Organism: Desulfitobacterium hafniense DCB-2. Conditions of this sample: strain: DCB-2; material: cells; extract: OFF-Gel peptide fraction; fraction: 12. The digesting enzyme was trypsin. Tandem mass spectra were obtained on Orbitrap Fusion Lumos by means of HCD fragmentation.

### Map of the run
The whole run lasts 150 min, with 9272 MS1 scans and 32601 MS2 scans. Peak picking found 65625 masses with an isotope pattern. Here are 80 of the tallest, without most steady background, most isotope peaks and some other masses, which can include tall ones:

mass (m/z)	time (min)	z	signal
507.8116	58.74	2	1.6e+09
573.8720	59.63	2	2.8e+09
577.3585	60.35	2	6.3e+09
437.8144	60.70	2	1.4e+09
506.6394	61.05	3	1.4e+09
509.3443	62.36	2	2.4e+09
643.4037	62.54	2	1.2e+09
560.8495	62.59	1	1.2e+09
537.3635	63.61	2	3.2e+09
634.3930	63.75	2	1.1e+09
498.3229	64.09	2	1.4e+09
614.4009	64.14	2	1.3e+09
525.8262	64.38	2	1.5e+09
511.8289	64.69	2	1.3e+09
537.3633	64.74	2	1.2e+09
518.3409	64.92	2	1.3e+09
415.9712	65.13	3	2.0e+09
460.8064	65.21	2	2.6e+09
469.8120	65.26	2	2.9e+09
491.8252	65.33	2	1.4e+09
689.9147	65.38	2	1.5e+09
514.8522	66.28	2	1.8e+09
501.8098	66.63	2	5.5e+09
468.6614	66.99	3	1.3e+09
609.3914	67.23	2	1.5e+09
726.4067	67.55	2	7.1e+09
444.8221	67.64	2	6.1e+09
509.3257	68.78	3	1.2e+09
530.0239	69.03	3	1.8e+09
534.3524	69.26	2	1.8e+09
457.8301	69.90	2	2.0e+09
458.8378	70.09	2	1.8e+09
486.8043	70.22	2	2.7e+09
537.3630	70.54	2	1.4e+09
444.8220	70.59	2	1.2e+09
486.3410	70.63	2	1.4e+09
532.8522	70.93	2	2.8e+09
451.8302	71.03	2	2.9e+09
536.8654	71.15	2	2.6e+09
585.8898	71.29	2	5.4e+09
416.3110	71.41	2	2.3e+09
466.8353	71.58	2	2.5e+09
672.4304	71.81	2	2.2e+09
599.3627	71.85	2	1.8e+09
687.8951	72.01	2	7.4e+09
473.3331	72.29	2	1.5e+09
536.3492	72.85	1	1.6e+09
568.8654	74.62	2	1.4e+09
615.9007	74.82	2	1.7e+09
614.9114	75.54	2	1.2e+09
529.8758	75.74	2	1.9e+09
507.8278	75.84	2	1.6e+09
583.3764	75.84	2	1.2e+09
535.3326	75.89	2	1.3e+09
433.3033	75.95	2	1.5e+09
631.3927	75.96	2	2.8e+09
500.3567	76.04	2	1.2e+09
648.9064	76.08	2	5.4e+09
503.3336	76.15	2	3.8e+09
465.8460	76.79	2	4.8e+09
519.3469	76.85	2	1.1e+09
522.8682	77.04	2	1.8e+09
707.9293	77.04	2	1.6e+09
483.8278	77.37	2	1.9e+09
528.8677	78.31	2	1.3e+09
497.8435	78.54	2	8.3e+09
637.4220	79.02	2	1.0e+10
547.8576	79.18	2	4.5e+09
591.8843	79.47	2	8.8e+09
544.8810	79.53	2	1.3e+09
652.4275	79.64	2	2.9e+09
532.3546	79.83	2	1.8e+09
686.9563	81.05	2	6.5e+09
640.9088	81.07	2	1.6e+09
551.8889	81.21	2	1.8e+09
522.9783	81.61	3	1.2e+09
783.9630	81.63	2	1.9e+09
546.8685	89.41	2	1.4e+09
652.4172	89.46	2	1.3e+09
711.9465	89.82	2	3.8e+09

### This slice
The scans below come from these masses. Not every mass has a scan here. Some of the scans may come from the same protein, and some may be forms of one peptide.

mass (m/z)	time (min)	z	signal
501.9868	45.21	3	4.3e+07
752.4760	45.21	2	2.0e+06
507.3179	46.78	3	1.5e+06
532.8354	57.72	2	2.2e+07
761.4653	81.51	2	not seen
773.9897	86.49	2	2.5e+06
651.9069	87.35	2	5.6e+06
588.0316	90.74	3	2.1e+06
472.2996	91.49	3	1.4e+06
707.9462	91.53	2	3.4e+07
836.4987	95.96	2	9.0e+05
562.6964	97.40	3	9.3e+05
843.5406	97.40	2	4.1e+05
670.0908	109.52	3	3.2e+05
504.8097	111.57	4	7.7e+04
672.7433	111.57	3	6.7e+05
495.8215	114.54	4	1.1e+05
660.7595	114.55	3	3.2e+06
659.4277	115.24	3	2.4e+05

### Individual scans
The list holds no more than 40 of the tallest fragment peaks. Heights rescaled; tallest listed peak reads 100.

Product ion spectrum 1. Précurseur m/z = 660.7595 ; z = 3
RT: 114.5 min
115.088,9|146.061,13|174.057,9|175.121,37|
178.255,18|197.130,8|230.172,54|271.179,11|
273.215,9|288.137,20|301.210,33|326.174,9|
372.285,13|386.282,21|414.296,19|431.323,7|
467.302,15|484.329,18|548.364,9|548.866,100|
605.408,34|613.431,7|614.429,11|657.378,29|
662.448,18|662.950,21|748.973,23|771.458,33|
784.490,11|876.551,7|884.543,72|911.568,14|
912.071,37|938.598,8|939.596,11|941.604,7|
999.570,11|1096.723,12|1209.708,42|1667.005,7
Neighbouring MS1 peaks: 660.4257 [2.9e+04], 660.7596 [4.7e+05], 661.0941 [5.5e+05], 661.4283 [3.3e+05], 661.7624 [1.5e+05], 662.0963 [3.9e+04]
Proposed sequence: (+229.16)-AIK(+229.16)PLDLPW(+3.99)PVLR, 0.90
From: Uncharacterized protein (Dhaf_1263, B8G1A5)
Peak identities:
548.866	b6²⁺
884.543	y7
230.172	tag ion
1209.708	y10
175.121	y1
605.408	b7²⁺
771.458	y6
301.210	b1
657.378	y5-NH3
748.973	b9²⁺
386.282	b3²⁺
288.137	int. PW(+3.99)
414.296	b2
484.329	y4
467.302	y4-NH3
1096.723	b6
999.570	y8
271.179	y2-NH3
273.215	a1
326.174	int. PLD
197.130	int. PV

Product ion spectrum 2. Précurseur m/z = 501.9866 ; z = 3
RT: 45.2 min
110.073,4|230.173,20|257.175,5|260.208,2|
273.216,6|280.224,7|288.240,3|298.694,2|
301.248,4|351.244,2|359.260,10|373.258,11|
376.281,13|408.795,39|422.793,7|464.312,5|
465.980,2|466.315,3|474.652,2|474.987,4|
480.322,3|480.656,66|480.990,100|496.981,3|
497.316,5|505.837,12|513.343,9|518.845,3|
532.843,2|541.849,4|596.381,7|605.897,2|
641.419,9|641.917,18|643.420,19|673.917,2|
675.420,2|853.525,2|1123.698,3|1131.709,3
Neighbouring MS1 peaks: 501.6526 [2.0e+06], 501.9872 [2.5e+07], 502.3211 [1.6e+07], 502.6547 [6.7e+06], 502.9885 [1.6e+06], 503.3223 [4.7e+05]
Proposed sequence: (+229.16)-K(+229.16)GTVM(+15.99)HK(+229.16), 0.90
From: Large ribosomal subunit protein bL35 (rpmI, B8FZK1)
Peak identities:
480.990	precursor-CH4SO³⁺ M+1
480.656	precursor-CH4SO³⁺
230.173	tag ion
376.281	y1
373.258	b3²⁺
513.343	y2
596.381	y3-CH4SO
422.793	b4²⁺
257.175	y2²⁺
110.073	imm. H
853.525	y6-CH4SO

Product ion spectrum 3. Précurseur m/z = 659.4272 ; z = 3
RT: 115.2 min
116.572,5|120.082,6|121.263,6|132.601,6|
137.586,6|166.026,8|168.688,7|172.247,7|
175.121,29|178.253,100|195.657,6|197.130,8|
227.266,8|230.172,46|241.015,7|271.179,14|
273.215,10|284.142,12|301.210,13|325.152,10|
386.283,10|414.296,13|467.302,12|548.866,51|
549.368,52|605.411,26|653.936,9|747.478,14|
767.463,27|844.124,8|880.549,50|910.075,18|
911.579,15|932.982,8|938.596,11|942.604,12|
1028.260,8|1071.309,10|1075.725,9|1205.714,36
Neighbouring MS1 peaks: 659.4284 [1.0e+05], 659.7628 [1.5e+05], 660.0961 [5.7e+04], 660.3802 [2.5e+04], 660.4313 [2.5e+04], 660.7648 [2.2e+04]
Relative to scan 1, the neutral mass is about 4.00 Da lighter. The peaks in common include scan 1's b1, b2, b3²⁺, b6²⁺, b7²⁺ and y1. Shifted by that mass: that scan's y6 to 767.463, y7 to 880.549, y10 to 1205.714.
Proposed sequence: (+229.16)-AIK(+229.16)PLDLPWPVLR, 0.99
From: Uncharacterized protein (Dhaf_1263, B8G1A5)
Peak identities:
549.368	b6²⁺ M+1
548.866	b6²⁺
880.549	y7
230.172	tag ion
1205.714	y10
175.121	y1
767.463	y6
605.411	b7²⁺
271.179	y2-NH3
301.210	b1
414.296	b2
284.142	int. PW
467.302	y4-NH3
386.283	b3²⁺
273.215	a1
653.936	b8²⁺
197.130	int. PV

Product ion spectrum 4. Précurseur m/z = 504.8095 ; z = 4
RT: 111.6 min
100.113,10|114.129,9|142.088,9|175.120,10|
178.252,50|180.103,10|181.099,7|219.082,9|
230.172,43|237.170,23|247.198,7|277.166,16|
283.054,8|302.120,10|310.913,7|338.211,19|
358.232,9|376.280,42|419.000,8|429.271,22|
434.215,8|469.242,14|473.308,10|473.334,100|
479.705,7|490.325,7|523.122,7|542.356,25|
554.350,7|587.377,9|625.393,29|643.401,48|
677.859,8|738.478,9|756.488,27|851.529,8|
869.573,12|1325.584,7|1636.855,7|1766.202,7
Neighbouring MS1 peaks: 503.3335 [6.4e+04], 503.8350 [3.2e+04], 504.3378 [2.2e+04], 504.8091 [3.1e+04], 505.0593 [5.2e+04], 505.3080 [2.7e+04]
Proposed sequence: (+229.16)-QALTLLM(+15.99)ATLQNPK(+229.16), 0.99
From: ABC transporter related (Dhaf_2830, B8FXD5)
Peak identities:
473.334	y2
643.401	b4
230.172	tag ion
376.280	y1
625.393	b4-H2O
756.488	b5
542.356	b3
237.170	y2²⁺
429.271	b2
869.573	b6
587.377	y3
358.232	b1
738.478	b5-H2O
219.082	int. M(+15.99)A

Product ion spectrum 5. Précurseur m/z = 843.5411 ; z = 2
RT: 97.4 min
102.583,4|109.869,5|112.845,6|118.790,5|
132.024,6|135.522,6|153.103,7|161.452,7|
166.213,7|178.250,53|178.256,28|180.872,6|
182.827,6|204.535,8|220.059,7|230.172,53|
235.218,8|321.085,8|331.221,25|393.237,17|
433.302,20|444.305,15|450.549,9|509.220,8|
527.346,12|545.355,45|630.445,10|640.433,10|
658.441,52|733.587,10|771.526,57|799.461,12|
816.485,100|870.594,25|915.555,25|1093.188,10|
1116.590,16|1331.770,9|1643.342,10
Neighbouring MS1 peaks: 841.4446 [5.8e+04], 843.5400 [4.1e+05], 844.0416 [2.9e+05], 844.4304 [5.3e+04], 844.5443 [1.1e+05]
Proposed sequence: (+229.16)-TITLIVPNTAGK(+229.16), 0.99
From: Tripartite tricarboxylate transporter family receptor (Dhaf_2061, B8FRW0)
Peak identities:
816.485	y6
771.526	b5
230.172	tag ion
658.441	b4
545.355	b3
915.555	y7
331.221	b1
870.594	b6
433.302	y2
444.305	b2
527.346	b3-H2O
799.461	y6-NH3
630.445	a4
640.433	b4-H2O

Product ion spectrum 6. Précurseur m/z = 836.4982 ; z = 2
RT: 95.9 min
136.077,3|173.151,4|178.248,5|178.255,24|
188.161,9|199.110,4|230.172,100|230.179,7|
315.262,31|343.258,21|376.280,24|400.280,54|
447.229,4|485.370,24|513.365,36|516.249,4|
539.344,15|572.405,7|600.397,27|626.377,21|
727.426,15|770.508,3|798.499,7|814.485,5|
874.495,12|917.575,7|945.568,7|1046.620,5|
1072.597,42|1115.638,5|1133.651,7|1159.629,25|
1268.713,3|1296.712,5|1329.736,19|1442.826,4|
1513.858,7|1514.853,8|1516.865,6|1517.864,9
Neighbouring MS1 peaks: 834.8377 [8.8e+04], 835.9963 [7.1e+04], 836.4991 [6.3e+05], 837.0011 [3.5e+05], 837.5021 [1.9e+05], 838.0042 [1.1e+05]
Proposed sequence: (+229.16)-IGISPTFTSYK(+229.16), 0.99
From: Winged helix DNA-binding domain-containing protein (Dhaf_4021, B8FT15)
Peak identities:
230.172	tag ion
400.280	b2
1072.597	y7
513.365	b3
315.262	a1
600.397	b4
1159.629	y8
485.370	a3
376.280	y1
626.377	y3
343.258	b1
1329.736	y10
727.426	y4
539.344	y2
874.495	y5
917.575	a7
945.568	b7
1133.651	b9
798.499	b6
572.405	a4
1296.712	b10
1046.620	b8
1115.638	b9-H2O
199.110	int. PT
447.229	int. PTFT
136.077	imm. Y
770.508	a6
1268.713	a10

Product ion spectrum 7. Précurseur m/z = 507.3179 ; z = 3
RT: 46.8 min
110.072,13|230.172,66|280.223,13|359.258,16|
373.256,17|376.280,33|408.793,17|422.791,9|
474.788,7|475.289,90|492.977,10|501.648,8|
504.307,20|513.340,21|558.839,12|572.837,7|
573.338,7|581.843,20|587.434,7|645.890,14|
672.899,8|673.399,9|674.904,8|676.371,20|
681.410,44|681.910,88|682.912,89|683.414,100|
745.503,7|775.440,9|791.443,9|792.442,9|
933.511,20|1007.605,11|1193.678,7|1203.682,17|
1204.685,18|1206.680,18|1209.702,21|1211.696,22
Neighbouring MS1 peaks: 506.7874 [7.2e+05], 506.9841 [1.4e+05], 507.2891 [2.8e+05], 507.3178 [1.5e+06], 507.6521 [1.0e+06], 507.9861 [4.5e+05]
Compared with scan 2, this peptide measures about 15.99 Da heavier. Recurring here: scan 2's b3²⁺, b4²⁺, y1 and y2.
Proposed sequence: (+229.16)-K(+229.16)GTVM(+31.99)HK(+229.16), 0.90
From: Large ribosomal subunit protein bL35 (rpmI, B8FZK1)
Peak identities:
230.172	tag ion
376.280	y1
513.340	y2
933.511	y6
676.371	y3
504.307	b5²⁺
373.256	b3²⁺
110.072	imm. H
1007.605	b5
775.440	y4
422.791	b4²⁺
573.338	b6²⁺ M+1
572.837	b6²⁺
587.434	b1
745.503	b3

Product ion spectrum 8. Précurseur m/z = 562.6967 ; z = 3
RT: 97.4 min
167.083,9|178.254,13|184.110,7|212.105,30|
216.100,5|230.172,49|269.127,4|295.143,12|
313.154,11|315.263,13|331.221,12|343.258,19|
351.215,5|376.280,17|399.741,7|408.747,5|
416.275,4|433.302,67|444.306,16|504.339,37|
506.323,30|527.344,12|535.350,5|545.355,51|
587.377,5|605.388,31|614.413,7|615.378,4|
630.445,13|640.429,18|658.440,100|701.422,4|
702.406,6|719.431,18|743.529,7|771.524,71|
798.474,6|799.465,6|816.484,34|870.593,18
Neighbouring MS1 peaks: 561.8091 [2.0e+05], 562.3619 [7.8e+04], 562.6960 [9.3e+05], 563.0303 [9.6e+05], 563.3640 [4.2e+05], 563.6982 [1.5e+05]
Same neutral mass as scan 5, at another charge and at about the same time. Shared peaks include scan 5's b1, b2, b3, b4, b5, b6, y2 and y6.
Proposed sequence: (+229.16)-TITLIVPNTAGK(+229.16), 0.99
From: Tripartite tricarboxylate transporter family receptor (Dhaf_2061, B8FRW0)
Peak identities:
658.440	b4
771.524	b5
433.302	y2
545.355	b3
230.172	tag ion
504.339	y3
816.484	y6
605.388	y4
212.105	int. PN
719.431	y5
640.429	b4-H2O
870.593	b6
376.280	y1
444.306	b2
630.445	a4
331.221	b1
527.344	b3-H2O
295.143	int. PNT-H2O
313.154	int. PNT
184.110	int. PN-CO
399.741	y6-H2O²⁺
743.529	a5
798.474	y6-H2O
702.406	y5-NH3
799.465	y6-NH3
351.215	y5-H2O²⁺
408.747	y6²⁺
216.100	int. NT
587.377	y4-H2O
701.422	y5-H2O
416.275	y2-NH3

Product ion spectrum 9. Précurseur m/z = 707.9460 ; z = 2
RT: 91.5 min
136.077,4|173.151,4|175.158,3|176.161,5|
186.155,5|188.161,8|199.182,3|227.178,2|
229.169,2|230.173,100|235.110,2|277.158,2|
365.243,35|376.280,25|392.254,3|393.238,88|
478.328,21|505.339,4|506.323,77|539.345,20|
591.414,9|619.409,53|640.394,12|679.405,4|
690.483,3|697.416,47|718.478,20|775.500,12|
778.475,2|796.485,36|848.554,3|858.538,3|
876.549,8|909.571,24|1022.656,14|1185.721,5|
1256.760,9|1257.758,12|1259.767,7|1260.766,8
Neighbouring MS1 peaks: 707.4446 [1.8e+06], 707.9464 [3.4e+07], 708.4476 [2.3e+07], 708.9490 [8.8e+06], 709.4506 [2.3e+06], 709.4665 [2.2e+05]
Proposed sequence: (+229.16)-YIIVGTYK(+229.16), 0.99
From: Uncharacterized protein (Dhaf_1263, B8G1A5)
Peak identities:
230.173	tag ion
393.238	b1
506.323	b2
619.409	b3
697.416	y4
796.485	y5
365.243	a1
376.280	y1
909.571	y6
478.328	a2
539.345	y2
718.478	b4
1022.656	y7
775.500	b5
640.394	y3
591.414	a3
876.549	b6
136.077	imm. Y
679.405	y4-H2O
848.554	a6
690.483	a4
858.538	b6-H2O
199.182	int. II-CO
778.475	y5-H2O
227.178	int. II

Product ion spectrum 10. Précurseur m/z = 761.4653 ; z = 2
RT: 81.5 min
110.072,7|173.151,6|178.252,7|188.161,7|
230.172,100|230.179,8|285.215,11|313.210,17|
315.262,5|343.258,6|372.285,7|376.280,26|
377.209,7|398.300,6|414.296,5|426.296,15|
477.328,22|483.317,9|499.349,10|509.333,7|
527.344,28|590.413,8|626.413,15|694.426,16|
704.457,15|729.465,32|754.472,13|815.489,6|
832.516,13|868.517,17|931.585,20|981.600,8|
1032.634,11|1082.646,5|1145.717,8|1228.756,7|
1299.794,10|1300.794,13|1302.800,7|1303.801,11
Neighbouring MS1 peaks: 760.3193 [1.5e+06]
Proposed sequence: (+229.16)-M(+15.99)LTVQNLTK(+229.16), 0.99
From: ABC transporter related (Dhaf_2830, B8FXD5)
Peak identities:
230.172	tag ion
729.465	precursor-CH4SO²⁺
527.344	b3-CH4SO
376.280	y1
477.328	y2
931.585	y6
868.517	b6-CH4SO
426.296	b2-CH4SO
704.457	y4
626.413	b4-CH4SO
754.472	b5-CH4SO
832.516	y5
1032.634	y7
1145.717	y8
590.413	y3
981.600	b7-CH4SO
377.209	b1
815.489	y5-NH3
1082.646	b8-CH4SO

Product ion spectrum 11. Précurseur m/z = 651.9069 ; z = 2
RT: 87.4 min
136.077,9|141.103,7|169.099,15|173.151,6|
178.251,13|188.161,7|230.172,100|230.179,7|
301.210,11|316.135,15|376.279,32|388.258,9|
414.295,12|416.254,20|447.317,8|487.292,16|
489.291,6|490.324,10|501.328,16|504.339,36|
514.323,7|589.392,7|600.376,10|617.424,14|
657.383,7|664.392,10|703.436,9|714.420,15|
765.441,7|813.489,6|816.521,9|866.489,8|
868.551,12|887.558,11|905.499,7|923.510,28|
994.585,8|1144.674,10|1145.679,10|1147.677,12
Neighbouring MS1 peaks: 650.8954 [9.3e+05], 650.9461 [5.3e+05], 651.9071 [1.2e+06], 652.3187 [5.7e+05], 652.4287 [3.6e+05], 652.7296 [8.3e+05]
Proposed sequence: (+229.16)-WALNVNK(+229.16), 0.99
From: ABC transporter related (Dhaf_2830, B8FXD5)
Peak identities:
230.172	tag ion
376.279	y1
416.254	b1
487.292	b2
714.420	b4
887.558	y6
490.324	y2
600.376	b3
703.436	y4
816.521	y5
388.258	a1
589.392	y3
813.489	b5

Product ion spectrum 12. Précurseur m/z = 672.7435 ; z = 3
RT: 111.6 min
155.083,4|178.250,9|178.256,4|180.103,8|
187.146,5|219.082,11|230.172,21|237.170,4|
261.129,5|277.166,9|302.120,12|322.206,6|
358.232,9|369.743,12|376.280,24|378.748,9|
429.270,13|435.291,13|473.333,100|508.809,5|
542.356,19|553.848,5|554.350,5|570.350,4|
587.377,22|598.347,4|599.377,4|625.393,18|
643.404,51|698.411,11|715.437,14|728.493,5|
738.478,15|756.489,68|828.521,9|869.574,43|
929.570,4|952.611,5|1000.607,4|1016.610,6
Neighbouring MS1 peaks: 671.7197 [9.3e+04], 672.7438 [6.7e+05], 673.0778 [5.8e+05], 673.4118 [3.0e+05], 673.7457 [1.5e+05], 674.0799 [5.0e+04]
The same neutral mass as scan 4, in a different charge state and at about the same time. The peaks in common include that scan's b3, b4, b5, b6, y1, y2, y2²⁺ and y3.
Proposed sequence: (+229.16)-QALTLLM(+15.99)ATLQNPK(+229.16), 0.99
From: ABC transporter related (Dhaf_2830, B8FXD5)
Peak identities:
473.333	y2
756.489	b5
643.404	b4
869.574	b6
376.280	y1
587.377	y3
230.172	tag ion
542.356	b3
625.393	b4-H2O
738.478	b5-H2O
715.437	y4
429.270	b2
219.082	int. M(+15.99)A
698.411	y4-NH3
358.232	b1
828.521	y5
1016.610	b7
728.493	a5
261.129	int. LM(+15.99)
952.611	b7-CH4SO
929.570	y6
237.170	y2²⁺
570.350	y3-NH3
1000.607	y7

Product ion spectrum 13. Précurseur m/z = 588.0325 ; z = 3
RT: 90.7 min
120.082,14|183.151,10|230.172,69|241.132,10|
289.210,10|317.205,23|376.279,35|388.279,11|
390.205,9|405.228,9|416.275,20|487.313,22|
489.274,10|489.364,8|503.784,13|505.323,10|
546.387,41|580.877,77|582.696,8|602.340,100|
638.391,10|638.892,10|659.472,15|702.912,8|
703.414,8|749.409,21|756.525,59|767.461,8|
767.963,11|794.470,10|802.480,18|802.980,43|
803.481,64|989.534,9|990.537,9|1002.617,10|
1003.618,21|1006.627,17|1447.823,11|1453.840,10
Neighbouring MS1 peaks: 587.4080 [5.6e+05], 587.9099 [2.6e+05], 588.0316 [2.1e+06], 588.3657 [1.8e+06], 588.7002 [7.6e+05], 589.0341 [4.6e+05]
Proposed sequence: (+229.16)-SVAN(+0.98)FTRPLGIK(+229.16), 0.99
From: Oxidoreductase FAD/NAD(P)-binding domain protein (Dhaf_3502, B8FQ59)
Peak identities:
602.340	b4
580.877	y8²⁺
230.172	tag ion
756.525	y5
546.387	y3
376.279	y1
317.205	b1
487.313	b3
749.409	b5
416.275	b2
659.472	y4
120.082	imm. F
503.784	b7²⁺
388.279	a2
638.892	y9²⁺ M+1
289.210	a1
638.391	y9²⁺
405.228	int. FTR
990.537	b7-NH3 M+1
989.534	b7-NH3
489.364	y2

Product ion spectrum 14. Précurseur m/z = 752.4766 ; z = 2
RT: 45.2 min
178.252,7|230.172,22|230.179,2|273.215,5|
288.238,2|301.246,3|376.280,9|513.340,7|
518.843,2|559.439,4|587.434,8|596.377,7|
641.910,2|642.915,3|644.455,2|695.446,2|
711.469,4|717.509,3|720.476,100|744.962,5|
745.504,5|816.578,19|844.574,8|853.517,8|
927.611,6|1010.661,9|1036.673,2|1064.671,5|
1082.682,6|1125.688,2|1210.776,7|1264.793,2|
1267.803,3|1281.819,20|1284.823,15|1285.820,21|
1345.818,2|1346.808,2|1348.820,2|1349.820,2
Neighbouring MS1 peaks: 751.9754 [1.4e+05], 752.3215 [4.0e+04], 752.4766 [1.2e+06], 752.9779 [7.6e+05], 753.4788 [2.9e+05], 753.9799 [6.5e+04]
Relative to scan 7, the neutral mass is about 15.99 Da lighter. Shared peaks include scan 7's b1, b3, y1 and y2.
Proposed sequence: (+229.16)-K(+229.16)GTVM(+15.99)HK(+229.16), 0.90
From: Large ribosomal subunit protein bL35 (rpmI, B8FZK1)
Peak identities:
720.476	precursor-CH4SO²⁺
230.172	tag ion
816.578	a4
376.280	y1
853.517	y6-CH4SO
587.434	b1
844.574	b4
513.340	y2
596.377	y3-CH4SO
927.611	b5-CH4SO
1064.671	b6-CH4SO
745.504	b3
559.439	a1
717.509	a3
644.455	b2
695.446	y4-CH4SO

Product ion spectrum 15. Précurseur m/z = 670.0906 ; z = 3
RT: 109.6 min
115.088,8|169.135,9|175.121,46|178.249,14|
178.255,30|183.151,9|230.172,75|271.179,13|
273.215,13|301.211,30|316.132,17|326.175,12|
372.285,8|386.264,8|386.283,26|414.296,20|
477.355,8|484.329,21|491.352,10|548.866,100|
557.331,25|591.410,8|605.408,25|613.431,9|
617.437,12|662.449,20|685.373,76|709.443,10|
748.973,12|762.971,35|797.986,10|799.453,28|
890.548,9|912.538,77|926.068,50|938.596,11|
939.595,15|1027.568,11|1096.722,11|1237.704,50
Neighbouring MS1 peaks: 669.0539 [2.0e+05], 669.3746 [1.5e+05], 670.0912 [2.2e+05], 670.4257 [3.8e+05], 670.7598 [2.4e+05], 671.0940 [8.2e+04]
Against scan 3, this peptide measures about 31.99 Da heavier. Shared peaks include that scan's b1, b2, b3²⁺, b6²⁺, b7²⁺ and y1. Shifted by that mass: scan 3's y6 to 799.453, y7 to 912.538, y10 to 1237.704.
Proposed sequence: (+229.16)-AIK(+229.16)PLDLPW(+31.99)PVLR, 0.90
From: Uncharacterized protein (Dhaf_1263, B8G1A5)
Peak identities:
548.866	b6²⁺
912.538	y7
685.373	y5-NH3
230.172	tag ion
1237.704	y10
175.121	y1
762.971	b9²⁺
301.211	b1
799.453	y6
386.283	b3²⁺
605.408	b7²⁺
484.329	y4
414.296	b2
316.132	int. PW(+31.99)
273.215	a1
271.179	y2-NH3
326.175	int. PLD
1096.722	b6
1027.568	y8
491.352	b5²⁺
797.986	y11²⁺

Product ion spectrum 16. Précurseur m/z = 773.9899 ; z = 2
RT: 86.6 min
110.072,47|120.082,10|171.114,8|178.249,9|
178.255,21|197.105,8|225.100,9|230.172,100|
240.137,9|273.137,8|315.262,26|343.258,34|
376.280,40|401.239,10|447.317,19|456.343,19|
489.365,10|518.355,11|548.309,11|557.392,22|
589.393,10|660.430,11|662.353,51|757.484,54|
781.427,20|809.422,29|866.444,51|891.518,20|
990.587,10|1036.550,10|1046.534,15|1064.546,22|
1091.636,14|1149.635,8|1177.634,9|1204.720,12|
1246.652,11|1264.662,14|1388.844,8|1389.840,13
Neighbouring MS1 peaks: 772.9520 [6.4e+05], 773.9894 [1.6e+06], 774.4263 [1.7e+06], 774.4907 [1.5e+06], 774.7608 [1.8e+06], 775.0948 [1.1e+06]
Proposed sequence: (+229.16)-ILTVGGNSSIK(+229.16), 0.99
From: Tripartite tricarboxylate transporter family receptor (Dhaf_2061, B8FRW0)
Peak identities:
230.172	tag ion
376.280	y1
343.258	b1
315.262	a1
557.392	b3
891.518	y7
456.343	b2
1091.636	y9
1204.720	y10
990.587	y8
489.365	y2

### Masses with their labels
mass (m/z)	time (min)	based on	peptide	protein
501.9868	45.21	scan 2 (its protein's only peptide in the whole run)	(+229.16)-K(+229.16)GTVM(+15.99)HK(+229.16)	rpmI (rests on one peptide)
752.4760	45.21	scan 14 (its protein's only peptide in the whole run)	(+229.16)-K(+229.16)GTVM(+15.99)HK(+229.16)	rpmI (rests on one peptide)
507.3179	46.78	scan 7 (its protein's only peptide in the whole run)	(+229.16)-K(+229.16)GTVM(+31.99)HK(+229.16)	rpmI (rests on one peptide)
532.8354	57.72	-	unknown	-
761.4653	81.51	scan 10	(+229.16)-M(+15.99)LTVQNLTK(+229.16)	ABC transporter related (B8FXD5)
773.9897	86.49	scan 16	(+229.16)-ILTVGGNSSIK(+229.16)	Tripartite tricarboxylate transporter family receptor (B8FRW0)
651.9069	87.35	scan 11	(+229.16)-WALNVNK(+229.16)	ABC transporter related (B8FXD5)
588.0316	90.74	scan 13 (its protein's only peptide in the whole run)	(+229.16)-SVAN(+0.98)FTRPLGIK(+229.16)	Oxidoreductase FAD/NAD(P)-binding domain protein (B8FQ59) (rests on one peptide)
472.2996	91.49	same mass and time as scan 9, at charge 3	(+229.16)-YIIVGTYK(+229.16)	Uncharacterized protein (B8G1A5)
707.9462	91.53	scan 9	(+229.16)-YIIVGTYK(+229.16)	Uncharacterized protein (B8G1A5)
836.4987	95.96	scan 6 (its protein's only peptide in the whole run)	(+229.16)-IGISPTFTSYK(+229.16)	Winged helix DNA-binding domain-containing protein (B8FT15) (rests on one peptide)
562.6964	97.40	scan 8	(+229.16)-TITLIVPNTAGK(+229.16)	Tripartite tricarboxylate transporter family receptor (B8FRW0)
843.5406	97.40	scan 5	(+229.16)-TITLIVPNTAGK(+229.16)	Tripartite tricarboxylate transporter family receptor (B8FRW0)
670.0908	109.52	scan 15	(+229.16)-AIK(+229.16)PLDLPW(+31.99)PVLR	Uncharacterized protein (B8G1A5)
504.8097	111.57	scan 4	(+229.16)-QALTLLM(+15.99)ATLQNPK(+229.16)	ABC transporter related (B8FXD5)
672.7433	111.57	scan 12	(+229.16)-QALTLLM(+15.99)ATLQNPK(+229.16)	ABC transporter related (B8FXD5)
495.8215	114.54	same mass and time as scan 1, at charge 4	(+229.16)-AIK(+229.16)PLDLPW(+3.99)PVLR	Uncharacterized protein (B8G1A5)
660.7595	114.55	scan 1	(+229.16)-AIK(+229.16)PLDLPW(+3.99)PVLR	Uncharacterized protein (B8G1A5)
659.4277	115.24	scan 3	(+229.16)-AIK(+229.16)PLDLPWPVLR	Uncharacterized protein (B8G1A5)

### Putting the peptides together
- Scans 1, 3, 9 and 15: 2 peptides of Uncharacterized protein (Dhaf_1263, B8G1A5). These scans cover residues 92-99 and 145-157 of its 162 residues.
- Scans 4, 10, 11 and 12: 3 peptides of ABC transporter related (Dhaf_2830, B8FXD5). These scans cover residues 1-9, 117-123 and 155-168 of its 267 residues.
- Scans 5, 8 and 16: 2 peptides of Tripartite tricarboxylate transporter family receptor (Dhaf_2061, B8FRW0). These scans cover residues 45-56 and 143-153 of its 348 residues.